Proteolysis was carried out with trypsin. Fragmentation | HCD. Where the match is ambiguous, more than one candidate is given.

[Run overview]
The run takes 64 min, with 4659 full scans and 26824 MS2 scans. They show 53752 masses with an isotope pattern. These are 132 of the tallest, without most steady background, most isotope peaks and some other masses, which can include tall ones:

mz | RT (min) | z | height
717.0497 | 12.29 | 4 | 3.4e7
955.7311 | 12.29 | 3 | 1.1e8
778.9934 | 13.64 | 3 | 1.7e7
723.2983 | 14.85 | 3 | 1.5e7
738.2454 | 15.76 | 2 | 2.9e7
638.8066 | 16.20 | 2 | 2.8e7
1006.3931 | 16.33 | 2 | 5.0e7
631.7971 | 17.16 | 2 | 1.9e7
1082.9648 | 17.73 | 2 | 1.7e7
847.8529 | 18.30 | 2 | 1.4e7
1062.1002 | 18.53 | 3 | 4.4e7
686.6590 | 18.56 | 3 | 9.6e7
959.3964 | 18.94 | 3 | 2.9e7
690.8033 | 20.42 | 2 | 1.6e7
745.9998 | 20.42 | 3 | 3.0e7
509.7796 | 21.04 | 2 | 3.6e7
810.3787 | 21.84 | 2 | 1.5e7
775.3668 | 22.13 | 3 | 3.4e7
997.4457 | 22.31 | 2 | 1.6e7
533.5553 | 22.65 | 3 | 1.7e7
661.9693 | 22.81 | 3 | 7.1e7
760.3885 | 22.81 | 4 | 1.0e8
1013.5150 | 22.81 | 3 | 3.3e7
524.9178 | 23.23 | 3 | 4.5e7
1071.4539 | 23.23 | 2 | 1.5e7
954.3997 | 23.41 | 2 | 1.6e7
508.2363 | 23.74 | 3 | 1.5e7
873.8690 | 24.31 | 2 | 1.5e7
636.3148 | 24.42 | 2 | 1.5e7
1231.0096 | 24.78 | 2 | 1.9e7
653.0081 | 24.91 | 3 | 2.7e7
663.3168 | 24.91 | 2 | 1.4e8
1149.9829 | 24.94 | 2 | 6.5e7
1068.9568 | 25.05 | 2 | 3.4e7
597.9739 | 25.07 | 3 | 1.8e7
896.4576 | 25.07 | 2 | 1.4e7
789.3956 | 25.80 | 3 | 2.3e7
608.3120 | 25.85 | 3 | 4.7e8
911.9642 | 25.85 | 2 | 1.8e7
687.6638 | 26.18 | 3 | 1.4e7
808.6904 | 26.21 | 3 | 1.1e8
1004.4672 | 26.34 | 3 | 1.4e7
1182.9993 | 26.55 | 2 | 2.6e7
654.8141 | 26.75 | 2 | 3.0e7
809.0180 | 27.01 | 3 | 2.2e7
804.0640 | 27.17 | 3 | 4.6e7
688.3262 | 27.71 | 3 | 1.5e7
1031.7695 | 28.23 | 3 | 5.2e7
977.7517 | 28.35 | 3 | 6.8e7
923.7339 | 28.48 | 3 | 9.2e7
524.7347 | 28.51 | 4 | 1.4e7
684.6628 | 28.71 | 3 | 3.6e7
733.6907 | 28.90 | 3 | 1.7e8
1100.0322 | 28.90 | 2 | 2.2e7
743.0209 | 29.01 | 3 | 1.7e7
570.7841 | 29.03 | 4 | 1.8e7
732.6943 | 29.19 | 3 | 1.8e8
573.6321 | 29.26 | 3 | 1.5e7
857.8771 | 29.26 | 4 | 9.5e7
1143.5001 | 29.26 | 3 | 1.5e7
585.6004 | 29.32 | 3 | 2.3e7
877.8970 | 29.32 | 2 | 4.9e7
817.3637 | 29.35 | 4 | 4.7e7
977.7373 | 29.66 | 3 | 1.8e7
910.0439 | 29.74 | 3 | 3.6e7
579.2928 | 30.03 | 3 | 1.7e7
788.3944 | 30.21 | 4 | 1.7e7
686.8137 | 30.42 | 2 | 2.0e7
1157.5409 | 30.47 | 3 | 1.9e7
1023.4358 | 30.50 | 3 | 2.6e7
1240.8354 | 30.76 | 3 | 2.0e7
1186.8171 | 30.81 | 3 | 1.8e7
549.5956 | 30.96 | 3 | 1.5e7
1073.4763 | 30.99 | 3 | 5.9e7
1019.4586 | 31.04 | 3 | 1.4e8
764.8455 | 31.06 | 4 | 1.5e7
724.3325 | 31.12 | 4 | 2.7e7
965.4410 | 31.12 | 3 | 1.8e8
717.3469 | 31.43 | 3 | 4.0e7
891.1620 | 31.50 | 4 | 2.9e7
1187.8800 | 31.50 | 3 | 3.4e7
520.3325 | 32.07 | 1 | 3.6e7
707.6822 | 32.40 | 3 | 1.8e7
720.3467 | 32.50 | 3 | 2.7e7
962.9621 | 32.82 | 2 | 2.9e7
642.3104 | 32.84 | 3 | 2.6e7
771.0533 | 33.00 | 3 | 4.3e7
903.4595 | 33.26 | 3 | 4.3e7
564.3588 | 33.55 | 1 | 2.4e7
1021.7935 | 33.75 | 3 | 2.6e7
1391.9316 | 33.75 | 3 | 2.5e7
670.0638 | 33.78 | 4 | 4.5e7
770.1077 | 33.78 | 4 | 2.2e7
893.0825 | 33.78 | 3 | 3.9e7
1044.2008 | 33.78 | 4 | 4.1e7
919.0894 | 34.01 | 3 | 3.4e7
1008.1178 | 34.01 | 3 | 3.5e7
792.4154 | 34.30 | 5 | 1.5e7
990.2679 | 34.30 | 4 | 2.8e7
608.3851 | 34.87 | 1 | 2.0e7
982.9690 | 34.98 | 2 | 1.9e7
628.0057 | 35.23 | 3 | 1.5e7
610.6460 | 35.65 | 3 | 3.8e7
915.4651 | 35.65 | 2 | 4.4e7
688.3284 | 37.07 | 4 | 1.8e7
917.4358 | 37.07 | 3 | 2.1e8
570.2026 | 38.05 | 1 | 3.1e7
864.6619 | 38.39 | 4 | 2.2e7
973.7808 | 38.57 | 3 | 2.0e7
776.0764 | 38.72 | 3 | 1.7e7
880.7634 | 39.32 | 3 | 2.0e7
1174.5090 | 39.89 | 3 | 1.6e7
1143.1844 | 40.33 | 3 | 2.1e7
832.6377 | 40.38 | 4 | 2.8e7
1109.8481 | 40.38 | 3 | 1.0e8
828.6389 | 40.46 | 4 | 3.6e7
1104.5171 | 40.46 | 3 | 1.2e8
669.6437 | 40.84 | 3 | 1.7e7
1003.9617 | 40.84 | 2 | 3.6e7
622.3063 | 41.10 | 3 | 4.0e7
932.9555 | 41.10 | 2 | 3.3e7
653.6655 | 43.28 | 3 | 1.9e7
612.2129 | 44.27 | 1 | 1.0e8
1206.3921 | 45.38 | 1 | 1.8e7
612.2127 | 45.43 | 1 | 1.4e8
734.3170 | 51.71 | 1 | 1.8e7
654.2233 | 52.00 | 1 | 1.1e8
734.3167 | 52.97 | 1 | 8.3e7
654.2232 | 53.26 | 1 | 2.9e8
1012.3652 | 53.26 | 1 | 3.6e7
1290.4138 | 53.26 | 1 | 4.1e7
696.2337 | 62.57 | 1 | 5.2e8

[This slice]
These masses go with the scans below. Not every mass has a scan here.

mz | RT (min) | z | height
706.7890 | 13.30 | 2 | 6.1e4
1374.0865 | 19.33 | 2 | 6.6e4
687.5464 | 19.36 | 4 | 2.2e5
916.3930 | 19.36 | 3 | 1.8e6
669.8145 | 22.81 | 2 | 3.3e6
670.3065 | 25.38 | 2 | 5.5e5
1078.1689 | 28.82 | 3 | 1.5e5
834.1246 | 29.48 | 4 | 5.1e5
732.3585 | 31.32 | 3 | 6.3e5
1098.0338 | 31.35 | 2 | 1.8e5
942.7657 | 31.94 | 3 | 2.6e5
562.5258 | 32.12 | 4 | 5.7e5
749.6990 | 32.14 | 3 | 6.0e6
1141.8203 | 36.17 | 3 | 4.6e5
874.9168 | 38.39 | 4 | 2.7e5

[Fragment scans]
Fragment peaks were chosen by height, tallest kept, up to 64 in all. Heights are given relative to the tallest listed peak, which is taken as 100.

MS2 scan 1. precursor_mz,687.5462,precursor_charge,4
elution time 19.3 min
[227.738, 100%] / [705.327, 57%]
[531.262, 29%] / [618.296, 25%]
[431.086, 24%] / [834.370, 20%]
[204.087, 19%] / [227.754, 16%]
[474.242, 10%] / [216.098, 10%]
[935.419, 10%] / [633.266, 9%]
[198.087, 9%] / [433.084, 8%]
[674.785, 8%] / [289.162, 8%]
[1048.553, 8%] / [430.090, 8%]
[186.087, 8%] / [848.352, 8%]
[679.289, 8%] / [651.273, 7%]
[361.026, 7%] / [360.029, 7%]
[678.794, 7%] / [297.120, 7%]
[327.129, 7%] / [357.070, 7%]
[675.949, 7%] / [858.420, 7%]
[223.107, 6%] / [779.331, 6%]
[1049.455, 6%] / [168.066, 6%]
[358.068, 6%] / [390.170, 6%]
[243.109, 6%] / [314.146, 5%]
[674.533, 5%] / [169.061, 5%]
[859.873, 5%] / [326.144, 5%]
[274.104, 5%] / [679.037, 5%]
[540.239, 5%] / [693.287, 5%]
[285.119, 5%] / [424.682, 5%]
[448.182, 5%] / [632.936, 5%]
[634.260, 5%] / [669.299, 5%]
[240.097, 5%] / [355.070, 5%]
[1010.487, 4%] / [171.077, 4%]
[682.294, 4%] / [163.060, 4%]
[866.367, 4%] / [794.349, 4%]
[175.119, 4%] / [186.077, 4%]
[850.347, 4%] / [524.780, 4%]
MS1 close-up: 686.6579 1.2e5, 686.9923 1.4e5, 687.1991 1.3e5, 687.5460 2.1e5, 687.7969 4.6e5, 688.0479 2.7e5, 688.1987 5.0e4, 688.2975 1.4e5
Peaks accounted for: 175.119 (y1), 289.162 (y3), 474.242 (y5), 531.262 (y6), 618.296 (y7), 705.327 (y8), 834.370 (y9), 935.419 (y10), 1049.455 (y11), 859.873 (y17^2+), 216.098 (b2), 651.273 (b6), 779.331 (b7), 866.367 (b8), 198.087 (b2-H2O), 285.119 (b3-H2O), 448.182 (b4-H2O), 633.266 (b6-H2O), 848.352 (b8-H2O), 243.109 (internal GGQ), 314.146 (internal GQQ)
Candidate peptides: {"QSSYGQQSYNNQGQQNTESSGGQGGR": "99%"}

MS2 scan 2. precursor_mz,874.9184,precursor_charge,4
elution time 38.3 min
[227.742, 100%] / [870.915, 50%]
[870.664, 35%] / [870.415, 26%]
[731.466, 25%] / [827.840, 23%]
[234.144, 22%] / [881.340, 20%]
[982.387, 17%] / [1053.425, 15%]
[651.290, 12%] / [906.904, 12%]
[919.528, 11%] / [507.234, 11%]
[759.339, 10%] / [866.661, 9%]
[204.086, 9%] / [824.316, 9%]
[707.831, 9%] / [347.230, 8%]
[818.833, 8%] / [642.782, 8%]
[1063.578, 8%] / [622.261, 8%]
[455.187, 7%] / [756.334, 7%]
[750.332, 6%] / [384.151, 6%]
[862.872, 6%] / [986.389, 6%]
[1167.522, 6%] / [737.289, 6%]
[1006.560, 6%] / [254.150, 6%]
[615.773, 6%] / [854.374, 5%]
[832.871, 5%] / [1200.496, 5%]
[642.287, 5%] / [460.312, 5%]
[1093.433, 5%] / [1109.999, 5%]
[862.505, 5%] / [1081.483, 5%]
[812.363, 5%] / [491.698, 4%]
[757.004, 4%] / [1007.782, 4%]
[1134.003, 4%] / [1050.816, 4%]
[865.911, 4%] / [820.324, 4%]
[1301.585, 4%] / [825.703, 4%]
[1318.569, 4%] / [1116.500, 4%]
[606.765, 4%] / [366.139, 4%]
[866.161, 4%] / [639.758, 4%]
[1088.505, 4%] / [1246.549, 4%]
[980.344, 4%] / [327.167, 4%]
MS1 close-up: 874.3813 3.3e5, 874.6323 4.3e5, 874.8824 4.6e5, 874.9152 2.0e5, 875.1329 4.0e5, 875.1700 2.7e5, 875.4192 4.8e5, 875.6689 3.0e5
Peaks accounted for: 234.144 (y2), 347.230 (y3), 460.312 (y4), 731.466 (y7), 862.505 (y8), 919.528 (y9), 1006.560 (y10), 1063.578 (y11), 820.324 (b7), 980.344 (b8), 1093.433 (b9), 639.758 (b11^2+), 1081.483 (b18^2+), 1109.999 (b19^2+), 759.339 (b20^3+), 1050.816 (b30^3+), 1088.505 (b31^3+), 870.415 (parent-H2O^4+), 870.664 (parent-NH3^4+), 870.915 (parent-NH3^4+ isotope)
Candidate peptides: {"KEAESC(+57.02)DC(+57.02)LQGFQLTH(+57.02)SLGGGTGSGMGTLLISK": "25%", "KEAESC(+57.02)DC(+57.02)LQGFQLTH(+57.02)SLGGGTGSGMGTLLLSK": "5%"}
Mass alone cannot separate the I and L versions.

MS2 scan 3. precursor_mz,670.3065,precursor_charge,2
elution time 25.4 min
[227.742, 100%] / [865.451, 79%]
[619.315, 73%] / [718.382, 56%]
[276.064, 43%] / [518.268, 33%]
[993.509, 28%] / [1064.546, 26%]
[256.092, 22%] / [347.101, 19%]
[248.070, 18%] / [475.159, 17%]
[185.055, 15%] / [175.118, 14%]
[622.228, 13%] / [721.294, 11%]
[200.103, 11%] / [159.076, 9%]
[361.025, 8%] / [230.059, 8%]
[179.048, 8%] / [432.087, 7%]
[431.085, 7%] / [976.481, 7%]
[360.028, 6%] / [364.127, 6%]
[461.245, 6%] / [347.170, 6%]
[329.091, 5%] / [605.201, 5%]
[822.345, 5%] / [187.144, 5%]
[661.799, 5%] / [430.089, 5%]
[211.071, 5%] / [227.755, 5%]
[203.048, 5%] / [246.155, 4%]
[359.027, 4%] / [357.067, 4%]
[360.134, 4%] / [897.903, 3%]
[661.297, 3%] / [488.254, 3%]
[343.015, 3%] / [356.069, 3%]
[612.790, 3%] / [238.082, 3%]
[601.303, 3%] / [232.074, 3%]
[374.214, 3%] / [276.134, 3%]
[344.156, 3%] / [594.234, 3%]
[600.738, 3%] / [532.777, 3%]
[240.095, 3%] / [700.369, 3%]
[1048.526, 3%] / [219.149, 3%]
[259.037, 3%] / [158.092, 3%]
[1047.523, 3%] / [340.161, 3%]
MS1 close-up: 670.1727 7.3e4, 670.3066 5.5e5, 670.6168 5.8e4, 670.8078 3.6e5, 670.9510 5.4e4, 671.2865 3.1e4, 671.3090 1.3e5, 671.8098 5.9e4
Peaks accounted for: 175.118 (y1), 246.155 (y2), 374.214 (y3), 461.245 (y4), 518.268 (y5), 619.315 (y6), 718.382 (y7), 865.451 (y8), 993.509 (y9), 1064.546 (y10), 532.777 (y10^2+), 612.790 (y11^2+), 276.064 (b2), 347.101 (b3), 475.159 (b4), 622.228 (b5), 721.294 (b6), 822.345 (b7), 158.092 (y1-NH3), 601.303 (y6-H2O), 700.369 (y7-H2O), 976.481 (y9-NH3), 488.254 (y9-H2O^2+), 1047.523 (y10-NH3), 259.037 (b2-NH3), 329.091 (b3-H2O), 605.201 (b5-NH3), 248.070 (a2), 594.234 (a5), 661.297 (parent-H2O^2+), 159.076 (internal TG), 200.103 (internal AQ), 232.074 (internal C(+57.02)A), 276.134 (internal QF), 344.156 (internal GSQA), 347.170 (internal AQF), 360.134 (internal C(+57.02)AQ), 661.799 (parent-H2O^2+ isotope), 1048.526 (y10-NH3 isotope)
Candidate peptides: {"N(+0.98)C(+57.02)AQFVTGSQAR": "99%"}

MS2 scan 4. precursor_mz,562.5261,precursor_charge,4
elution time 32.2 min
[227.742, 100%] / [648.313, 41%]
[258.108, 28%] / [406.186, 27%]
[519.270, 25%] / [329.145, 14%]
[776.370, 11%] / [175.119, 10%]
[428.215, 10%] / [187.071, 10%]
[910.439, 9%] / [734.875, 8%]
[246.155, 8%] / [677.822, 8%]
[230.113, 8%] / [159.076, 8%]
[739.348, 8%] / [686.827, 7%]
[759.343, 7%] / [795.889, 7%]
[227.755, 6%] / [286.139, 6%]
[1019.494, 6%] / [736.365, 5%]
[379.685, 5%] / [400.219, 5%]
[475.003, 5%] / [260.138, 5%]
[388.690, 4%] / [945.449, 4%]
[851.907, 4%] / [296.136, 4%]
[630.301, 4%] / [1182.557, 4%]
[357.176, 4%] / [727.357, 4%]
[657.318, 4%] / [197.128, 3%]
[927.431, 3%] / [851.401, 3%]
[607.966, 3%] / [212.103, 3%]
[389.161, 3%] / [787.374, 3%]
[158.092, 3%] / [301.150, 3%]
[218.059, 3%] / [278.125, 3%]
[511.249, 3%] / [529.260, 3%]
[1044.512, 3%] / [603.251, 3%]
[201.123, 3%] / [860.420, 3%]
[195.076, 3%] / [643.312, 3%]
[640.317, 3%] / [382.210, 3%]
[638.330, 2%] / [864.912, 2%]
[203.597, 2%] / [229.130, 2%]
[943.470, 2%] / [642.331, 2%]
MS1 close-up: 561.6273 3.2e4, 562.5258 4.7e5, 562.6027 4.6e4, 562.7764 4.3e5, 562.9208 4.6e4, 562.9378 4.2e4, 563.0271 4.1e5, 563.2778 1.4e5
Peaks accounted for: 175.119 (y1), 246.155 (y2), 406.186 (y3), 203.597 (y3^2+), 519.270 (y4), 260.138 (y4^2+), 648.313 (y5), 776.370 (y6), 388.690 (y6^2+), 1019.494 (y9), 1182.557 (y10), 739.348 (y13^2+), 795.889 (y14^2+), 910.439 (y16^2+), 640.317 (y17^3+), 258.108 (b3), 329.145 (b4), 428.215 (b5), 529.260 (b6), 657.318 (b7), 643.312 (b13^2+), 686.827 (b14^2+), 736.365 (b15^2+), 864.912 (b17^2+), 158.092 (y1-NH3), 229.130 (y2-NH3), 389.161 (y3-NH3), 630.301 (y5-H2O), 759.343 (y6-NH3), 379.685 (y6-H2O^2+), 945.449 (y8-NH3), 787.374 (y14-NH3^2+), 851.401 (y15-NH3^2+), 511.249 (b6-H2O), 677.822 (b14-H2O^2+), 727.357 (b15-H2O^2+), 230.113 (a3), 301.150 (a4), 400.219 (a5), 159.076 (internal SA), 187.071 (internal AD), 201.123 (internal VT), 278.125 (internal SAH-H2O), 286.139 (internal DAV), 296.136 (internal SAH), 357.176 (internal VQE), 851.907 (y15-NH3^2+ isotope)
Candidate peptides: {"AADAVTQISAHYGSVQEIC(+57.02)AR": "99%"}

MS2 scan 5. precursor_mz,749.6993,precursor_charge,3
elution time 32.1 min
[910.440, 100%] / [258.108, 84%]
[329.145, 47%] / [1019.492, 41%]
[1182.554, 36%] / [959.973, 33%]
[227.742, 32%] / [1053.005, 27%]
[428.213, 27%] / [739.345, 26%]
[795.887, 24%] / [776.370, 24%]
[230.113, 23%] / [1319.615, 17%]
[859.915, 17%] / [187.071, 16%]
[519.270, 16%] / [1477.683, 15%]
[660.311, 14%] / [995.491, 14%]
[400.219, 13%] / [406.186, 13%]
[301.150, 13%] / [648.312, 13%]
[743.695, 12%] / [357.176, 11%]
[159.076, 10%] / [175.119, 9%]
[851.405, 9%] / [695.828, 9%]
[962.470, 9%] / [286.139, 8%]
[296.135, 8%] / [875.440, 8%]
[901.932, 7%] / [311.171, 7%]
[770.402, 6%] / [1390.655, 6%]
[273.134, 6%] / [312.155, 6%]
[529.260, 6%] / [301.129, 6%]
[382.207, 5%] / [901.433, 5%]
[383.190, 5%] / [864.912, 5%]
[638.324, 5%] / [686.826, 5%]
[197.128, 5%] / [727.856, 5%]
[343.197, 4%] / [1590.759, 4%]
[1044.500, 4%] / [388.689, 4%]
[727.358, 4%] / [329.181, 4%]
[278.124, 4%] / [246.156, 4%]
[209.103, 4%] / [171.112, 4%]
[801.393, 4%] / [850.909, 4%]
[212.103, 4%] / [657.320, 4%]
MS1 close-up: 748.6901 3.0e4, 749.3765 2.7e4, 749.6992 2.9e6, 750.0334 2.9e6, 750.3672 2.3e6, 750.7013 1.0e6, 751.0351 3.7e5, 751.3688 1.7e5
Same neutral mass as scan 4, at another charge and at about the same time. Shared peaks include scan 4's y5, y6, y6^2+, y9, y10, y13^2+, y14^2+ and y16^2+.
Peaks accounted for: 175.119 (y1), 246.156 (y2), 406.186 (y3), 519.270 (y4), 648.312 (y5), 776.370 (y6), 388.689 (y6^2+), 875.440 (y7), 962.470 (y8), 1019.492 (y9), 1182.554 (y10), 1319.615 (y11), 660.311 (y11^2+), 1390.655 (y12), 695.828 (y12^2+), 1477.683 (y13), 739.345 (y13^2+), 1590.759 (y14), 795.887 (y14^2+), 859.915 (y15^2+), 910.440 (y16^2+), 959.973 (y17^2+), 995.491 (y18^2+), 1053.005 (y19^2+), 258.108 (b3), 329.145 (b4), 428.213 (b5), 529.260 (b6), 657.320 (b7), 770.402 (b8), 686.826 (b14^2+), 864.912 (b17^2+), 850.909 (y15-H2O^2+), 851.405 (y15-NH3^2+), 901.433 (y16-H2O^2+), 901.932 (y16-NH3^2+), 1044.500 (y19-NH3^2+), 727.358 (b15-H2O^2+), 230.113 (a3), 301.150 (a4), 400.219 (a5), 743.695 (parent-H2O^3+), 159.076 (internal SA), 171.112 (internal AV), 187.071 (internal AD), 209.103 (internal AH), 273.134 (internal HY-CO), 278.124 (internal SAH-H2O), 286.139 (internal DAV), 296.135 (internal SAH), 301.129 (internal HY), 311.171 (internal VTQ-H2O), 329.181 (internal VTQ), 343.197 (internal TQI), 357.176 (internal VQE), 727.856 (b15-H2O^2+ isotope)
Candidate peptides: {"AADAVTQISAHYGSVQEIC(+57.02)AR": "99%"}

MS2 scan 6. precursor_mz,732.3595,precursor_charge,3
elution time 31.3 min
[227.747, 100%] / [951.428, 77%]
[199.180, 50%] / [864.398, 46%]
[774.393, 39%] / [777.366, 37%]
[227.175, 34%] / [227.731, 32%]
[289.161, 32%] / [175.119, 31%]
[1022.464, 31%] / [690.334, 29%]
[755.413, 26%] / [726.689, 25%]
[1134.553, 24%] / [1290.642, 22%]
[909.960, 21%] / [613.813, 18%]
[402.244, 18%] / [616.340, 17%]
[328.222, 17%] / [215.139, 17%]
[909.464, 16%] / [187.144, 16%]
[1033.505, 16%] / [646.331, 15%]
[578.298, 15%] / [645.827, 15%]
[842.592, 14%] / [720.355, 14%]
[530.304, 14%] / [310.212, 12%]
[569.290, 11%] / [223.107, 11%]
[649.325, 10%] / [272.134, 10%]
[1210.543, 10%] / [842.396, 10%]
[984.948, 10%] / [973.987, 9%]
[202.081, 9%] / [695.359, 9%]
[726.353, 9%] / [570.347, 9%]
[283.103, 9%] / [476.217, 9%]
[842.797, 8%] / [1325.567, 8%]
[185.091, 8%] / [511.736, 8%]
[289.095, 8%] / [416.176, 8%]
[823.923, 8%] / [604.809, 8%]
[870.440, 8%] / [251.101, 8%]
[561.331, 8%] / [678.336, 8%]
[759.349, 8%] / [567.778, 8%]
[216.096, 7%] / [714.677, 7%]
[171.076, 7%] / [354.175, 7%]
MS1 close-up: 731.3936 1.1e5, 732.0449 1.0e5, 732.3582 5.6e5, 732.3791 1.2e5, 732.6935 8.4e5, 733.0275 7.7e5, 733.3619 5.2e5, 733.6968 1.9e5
Peaks accounted for: 175.119 (y1), 289.161 (y2), 402.244 (y3), 530.304 (y4), 690.334 (y5), 777.366 (y6), 864.398 (y7), 951.428 (y8), 476.217 (y8^2+), 1022.464 (y9), 511.736 (y9^2+), 1210.543 (y11), 1325.567 (y12), 984.948 (y18^2+), 227.175 (b2), 328.222 (b3), 570.347 (b5), 272.134 (y2-NH3), 759.349 (y6-H2O), 310.212 (b3-H2O), 199.180 (a2), 726.353 (parent-H2O^3+), 187.144 (internal LT-CO), 202.081 (internal SN), 215.139 (internal LT), 289.095 (internal C(+57.02)Q), 416.176 (internal SNVD)
Candidate peptides: {"ILTLESNVDSTASSSC(+57.02)QINR": "99%"}

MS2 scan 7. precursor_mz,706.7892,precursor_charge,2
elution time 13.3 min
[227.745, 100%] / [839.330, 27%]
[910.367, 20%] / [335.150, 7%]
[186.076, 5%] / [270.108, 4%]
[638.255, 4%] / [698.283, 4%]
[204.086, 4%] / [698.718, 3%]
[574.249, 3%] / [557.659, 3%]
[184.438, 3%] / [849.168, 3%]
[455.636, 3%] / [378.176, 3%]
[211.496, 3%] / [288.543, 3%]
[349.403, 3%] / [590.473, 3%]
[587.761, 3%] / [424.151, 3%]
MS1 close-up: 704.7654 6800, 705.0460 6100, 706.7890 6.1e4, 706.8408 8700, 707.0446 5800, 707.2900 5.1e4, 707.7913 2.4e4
Peaks accounted for: 335.150 (y2), 638.255 (y5), 839.330 (y8), 910.367 (y9), 574.249 (b6), 270.108 (b3-H2O)
Candidate peptides: {"ASESQAGGSSSEC(+57.02)R": "90%"}

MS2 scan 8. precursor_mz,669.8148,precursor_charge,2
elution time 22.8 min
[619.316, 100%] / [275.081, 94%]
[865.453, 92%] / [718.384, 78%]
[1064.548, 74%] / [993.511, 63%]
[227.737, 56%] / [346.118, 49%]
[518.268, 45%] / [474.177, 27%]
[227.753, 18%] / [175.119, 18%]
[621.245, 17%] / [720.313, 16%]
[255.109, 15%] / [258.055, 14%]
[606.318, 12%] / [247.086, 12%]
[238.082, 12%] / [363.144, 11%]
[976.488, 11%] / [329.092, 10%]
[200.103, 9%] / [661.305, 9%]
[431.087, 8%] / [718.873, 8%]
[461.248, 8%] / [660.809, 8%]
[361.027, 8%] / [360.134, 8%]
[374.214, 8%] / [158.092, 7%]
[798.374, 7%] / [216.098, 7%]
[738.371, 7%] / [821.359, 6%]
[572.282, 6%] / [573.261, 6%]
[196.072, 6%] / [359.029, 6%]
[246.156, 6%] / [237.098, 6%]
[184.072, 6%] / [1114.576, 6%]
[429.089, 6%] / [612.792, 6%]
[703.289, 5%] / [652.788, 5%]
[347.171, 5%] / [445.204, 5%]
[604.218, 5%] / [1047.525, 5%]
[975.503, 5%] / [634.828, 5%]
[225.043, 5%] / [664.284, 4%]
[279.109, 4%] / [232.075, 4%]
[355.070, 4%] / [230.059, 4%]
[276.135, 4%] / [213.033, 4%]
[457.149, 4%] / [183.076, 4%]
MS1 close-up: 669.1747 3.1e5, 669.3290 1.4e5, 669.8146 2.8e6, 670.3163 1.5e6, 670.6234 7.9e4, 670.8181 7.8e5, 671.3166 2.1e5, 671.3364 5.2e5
Compared with scan 3, the neutral mass is about 0.98 Da lighter. Shared peaks include scan 3's y4, y5, y6, y7, y8, y9, y10 and y11^2+. Shifted by that mass: that scan's b2 to 275.081, b3 to 346.118, b4 to 474.177, b5 to 621.245, b6 to 720.313.
Peaks accounted for: 175.119 (y1), 246.156 (y2), 374.214 (y3), 461.248 (y4), 518.268 (y5), 619.316 (y6), 718.384 (y7), 865.453 (y8), 993.511 (y9), 1064.548 (y10), 612.792 (y11^2+), 275.081 (b2), 346.118 (b3), 474.177 (b4), 621.245 (b5), 720.313 (b6), 821.359 (b7), 158.092 (y1-NH3), 975.503 (y9-H2O), 976.488 (y9-NH3), 1047.525 (y10-NH3), 258.055 (b2-NH3), 329.092 (b3-NH3), 457.149 (b4-NH3), 604.218 (b5-NH3), 703.289 (b6-NH3), 247.086 (a2), 660.809 (parent-H2O^2+), 661.305 (parent-NH3^2+), 200.103 (internal AQ), 216.098 (internal SQ), 232.075 (internal C(+57.02)A), 276.135 (internal QF), 347.171 (internal AQF), 360.134 (internal C(+57.02)AQ)
Candidate peptides: {"NC(+57.02)AQFVTGSQAR": "99%"}

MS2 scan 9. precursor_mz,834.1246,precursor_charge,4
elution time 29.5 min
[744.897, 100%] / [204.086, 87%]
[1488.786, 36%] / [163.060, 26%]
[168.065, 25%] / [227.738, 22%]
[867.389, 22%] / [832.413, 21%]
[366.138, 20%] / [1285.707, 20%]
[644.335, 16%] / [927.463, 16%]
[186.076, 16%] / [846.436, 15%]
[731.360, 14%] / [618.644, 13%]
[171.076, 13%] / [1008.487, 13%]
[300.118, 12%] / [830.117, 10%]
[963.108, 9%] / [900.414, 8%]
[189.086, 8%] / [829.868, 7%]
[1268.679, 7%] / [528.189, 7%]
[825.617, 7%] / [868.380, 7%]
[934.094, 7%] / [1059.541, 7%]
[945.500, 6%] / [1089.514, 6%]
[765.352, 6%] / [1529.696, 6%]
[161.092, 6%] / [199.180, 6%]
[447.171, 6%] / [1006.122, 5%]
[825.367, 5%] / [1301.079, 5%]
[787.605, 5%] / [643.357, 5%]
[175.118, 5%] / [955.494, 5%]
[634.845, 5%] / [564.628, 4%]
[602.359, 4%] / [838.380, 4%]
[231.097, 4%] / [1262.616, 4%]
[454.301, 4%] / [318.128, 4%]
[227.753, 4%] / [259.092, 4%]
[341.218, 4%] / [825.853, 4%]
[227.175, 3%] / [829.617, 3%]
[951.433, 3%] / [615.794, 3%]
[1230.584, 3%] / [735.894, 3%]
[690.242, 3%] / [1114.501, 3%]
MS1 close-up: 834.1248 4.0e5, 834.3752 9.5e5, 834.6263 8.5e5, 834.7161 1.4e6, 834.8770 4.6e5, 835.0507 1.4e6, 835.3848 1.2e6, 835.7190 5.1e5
Peaks accounted for: 175.118 (y1), 602.359 (y5), 955.494 (y8), 1230.584 (y11), 615.794 (y11^2+), 1529.696 (y14), 765.352 (y14^2+), 838.380 (y24^3+), 900.414 (y26^3+), 934.094 (y27^3+), 963.108 (y28^3+), 1006.122 (y29^3+), 189.086 (b2), 318.128 (b3), 447.171 (b4), 171.076 (b2-H2O), 300.118 (b3-H2O), 161.092 (a2), 829.617 (parent-H2O^4+), 829.868 (parent-NH3^4+), 830.117 (parent-NH3^4+ isotope)
Candidate peptides: {"STEESTVSNATSVEHSSAPSDGSMSHELSNLR": "90%"}

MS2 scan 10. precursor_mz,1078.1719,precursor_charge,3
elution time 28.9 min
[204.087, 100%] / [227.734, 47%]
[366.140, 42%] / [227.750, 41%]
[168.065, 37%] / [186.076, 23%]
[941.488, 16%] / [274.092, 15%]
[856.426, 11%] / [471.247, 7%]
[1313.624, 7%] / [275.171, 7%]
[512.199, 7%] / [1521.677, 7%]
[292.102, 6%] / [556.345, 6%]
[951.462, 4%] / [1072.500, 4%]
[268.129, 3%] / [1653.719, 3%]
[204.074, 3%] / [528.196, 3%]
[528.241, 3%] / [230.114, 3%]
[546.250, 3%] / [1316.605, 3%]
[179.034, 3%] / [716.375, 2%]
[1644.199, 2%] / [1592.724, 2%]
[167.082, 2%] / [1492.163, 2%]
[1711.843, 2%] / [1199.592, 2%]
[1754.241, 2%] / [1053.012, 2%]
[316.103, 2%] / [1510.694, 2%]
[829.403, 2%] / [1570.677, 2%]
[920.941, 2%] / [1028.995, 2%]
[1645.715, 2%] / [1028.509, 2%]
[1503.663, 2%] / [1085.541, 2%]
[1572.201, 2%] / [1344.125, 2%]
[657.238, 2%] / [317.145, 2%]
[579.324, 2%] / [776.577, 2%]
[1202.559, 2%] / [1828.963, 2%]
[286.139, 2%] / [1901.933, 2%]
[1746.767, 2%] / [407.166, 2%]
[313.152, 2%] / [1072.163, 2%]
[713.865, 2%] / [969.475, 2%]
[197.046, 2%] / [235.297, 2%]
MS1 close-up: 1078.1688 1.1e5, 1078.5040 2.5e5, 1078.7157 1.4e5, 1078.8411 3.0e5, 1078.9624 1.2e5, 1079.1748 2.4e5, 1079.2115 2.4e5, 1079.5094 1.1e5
Peaks accounted for: 275.171 (y3), 556.345 (y6), 716.375 (y7), 941.488 (y10), 471.247 (y10^2+), 1028.509 (y11), 1085.541 (y12), 1199.592 (y14), 1313.624 (y16), 713.865 (y17^2+), 1711.843 (y20), 856.426 (y20^2+), 920.941 (y21^2+), 1202.559 (y28^2+), 1344.125 (y31^2+), 230.114 (b3), 546.250 (b6), 829.403 (b9), 1521.677 (b17), 313.152 (b4-H2O), 528.241 (b6-H2O), 1503.663 (b17-H2O), 1072.163 (parent-H2O^3+), 1072.500 (parent-NH3^3+), 268.129 (internal PST-H2O), 286.139 (internal PST), 317.145 (internal TQS)
Candidate peptides: {"SAATQSPSVSSSSSGAEPSTLGGGGGSPGAC(+57.02)PALGAK": "90%"}

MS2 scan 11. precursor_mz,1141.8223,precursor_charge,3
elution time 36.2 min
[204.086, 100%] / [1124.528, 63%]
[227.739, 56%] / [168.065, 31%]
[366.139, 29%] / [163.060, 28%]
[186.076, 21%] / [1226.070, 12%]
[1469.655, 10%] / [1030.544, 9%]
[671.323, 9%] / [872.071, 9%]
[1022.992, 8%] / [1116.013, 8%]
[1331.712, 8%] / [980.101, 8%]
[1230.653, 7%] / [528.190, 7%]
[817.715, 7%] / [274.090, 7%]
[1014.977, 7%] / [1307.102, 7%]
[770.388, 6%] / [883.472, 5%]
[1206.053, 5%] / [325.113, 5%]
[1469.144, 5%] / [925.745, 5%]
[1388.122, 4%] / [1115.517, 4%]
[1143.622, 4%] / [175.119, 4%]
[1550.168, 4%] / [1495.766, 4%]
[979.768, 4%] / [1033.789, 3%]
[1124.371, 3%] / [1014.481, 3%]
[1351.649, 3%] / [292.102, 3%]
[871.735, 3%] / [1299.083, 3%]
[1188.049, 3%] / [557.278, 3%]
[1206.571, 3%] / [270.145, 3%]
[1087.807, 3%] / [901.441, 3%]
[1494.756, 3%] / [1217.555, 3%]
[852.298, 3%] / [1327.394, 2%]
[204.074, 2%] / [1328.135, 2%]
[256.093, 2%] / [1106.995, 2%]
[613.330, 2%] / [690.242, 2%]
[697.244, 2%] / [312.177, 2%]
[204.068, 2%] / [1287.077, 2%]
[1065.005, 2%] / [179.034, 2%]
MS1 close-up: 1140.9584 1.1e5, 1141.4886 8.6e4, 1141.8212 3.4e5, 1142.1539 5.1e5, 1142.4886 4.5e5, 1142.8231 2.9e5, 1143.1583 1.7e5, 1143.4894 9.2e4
Peaks accounted for: 175.119 (y1), 312.177 (y2), 557.278 (y5), 671.323 (y6), 770.388 (y7), 883.472 (y8), 1030.544 (y9), 1143.622 (y10), 1230.653 (y11), 1331.712 (y12), 1494.756 (y13), 256.093 (b3-H2O), 697.244 (b6-NH3), 168.065 (ox HexNAc-2H2O), 186.076 (ox HexNAc-H2O), 204.086 (ox HexNAc), 366.139 (ox HexHexNAc), 528.190 (ox Hex2HexNAc), 817.715 (Y2^3+), 871.735 (Y3^3+), 925.745 (Y4^3+), 979.768 (Y5^3+), 1022.992 (Y0^2+), 1124.528 (Y1^2+), 1226.070 (Y2^2+), 1307.102 (Y3^2+), 1388.122 (Y4^2+), 1469.144 (Y5^2+), 872.071 (Y3^3+ isotope), 980.101 (Y5^3+ isotope), 1469.655 (Y5^2+ isotope), 1495.766 (y13 isotope)
Candidate peptides: {"DGTYNYTSLFLVNSSAHR with an N-glycan of about 1378 Da, composition not settled": "90%"}

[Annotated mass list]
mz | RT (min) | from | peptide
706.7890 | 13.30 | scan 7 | ASESQAGGSSSEC(+57.02)R
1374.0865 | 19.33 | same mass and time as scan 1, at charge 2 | QSSYGQQSYNNQGQQNTESSGGQGGR
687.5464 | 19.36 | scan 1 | QSSYGQQSYNNQGQQNTESSGGQGGR
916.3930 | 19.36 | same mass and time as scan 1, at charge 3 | QSSYGQQSYNNQGQQNTESSGGQGGR
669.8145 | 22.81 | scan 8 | NC(+57.02)AQFVTGSQAR
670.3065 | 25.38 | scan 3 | N(+0.98)C(+57.02)AQFVTGSQAR
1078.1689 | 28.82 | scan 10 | SAATQSPSVSSSSSGAEPSTLGGGGGSPGAC(+57.02)PALGAK
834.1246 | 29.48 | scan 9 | STEESTVSNATSVEHSSAPSDGSMSHELSNLR
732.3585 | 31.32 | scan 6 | ILTLESNVDSTASSSC(+57.02)QINR
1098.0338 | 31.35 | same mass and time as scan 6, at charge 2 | ILTLESNVDSTASSSC(+57.02)QINR
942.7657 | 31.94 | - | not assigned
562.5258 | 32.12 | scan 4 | AADAVTQISAHYGSVQEIC(+57.02)AR
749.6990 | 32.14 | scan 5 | AADAVTQISAHYGSVQEIC(+57.02)AR
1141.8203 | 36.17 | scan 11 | DGTYNYTSLFLVNSSAHR, glycosylated (about 1378 Da of glycan, composition uncertain)
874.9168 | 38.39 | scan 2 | KEAESC(+57.02)DC(+57.02)LQGFQLTH(+57.02)SLGGGTGSGMGTLLISK (only a guess)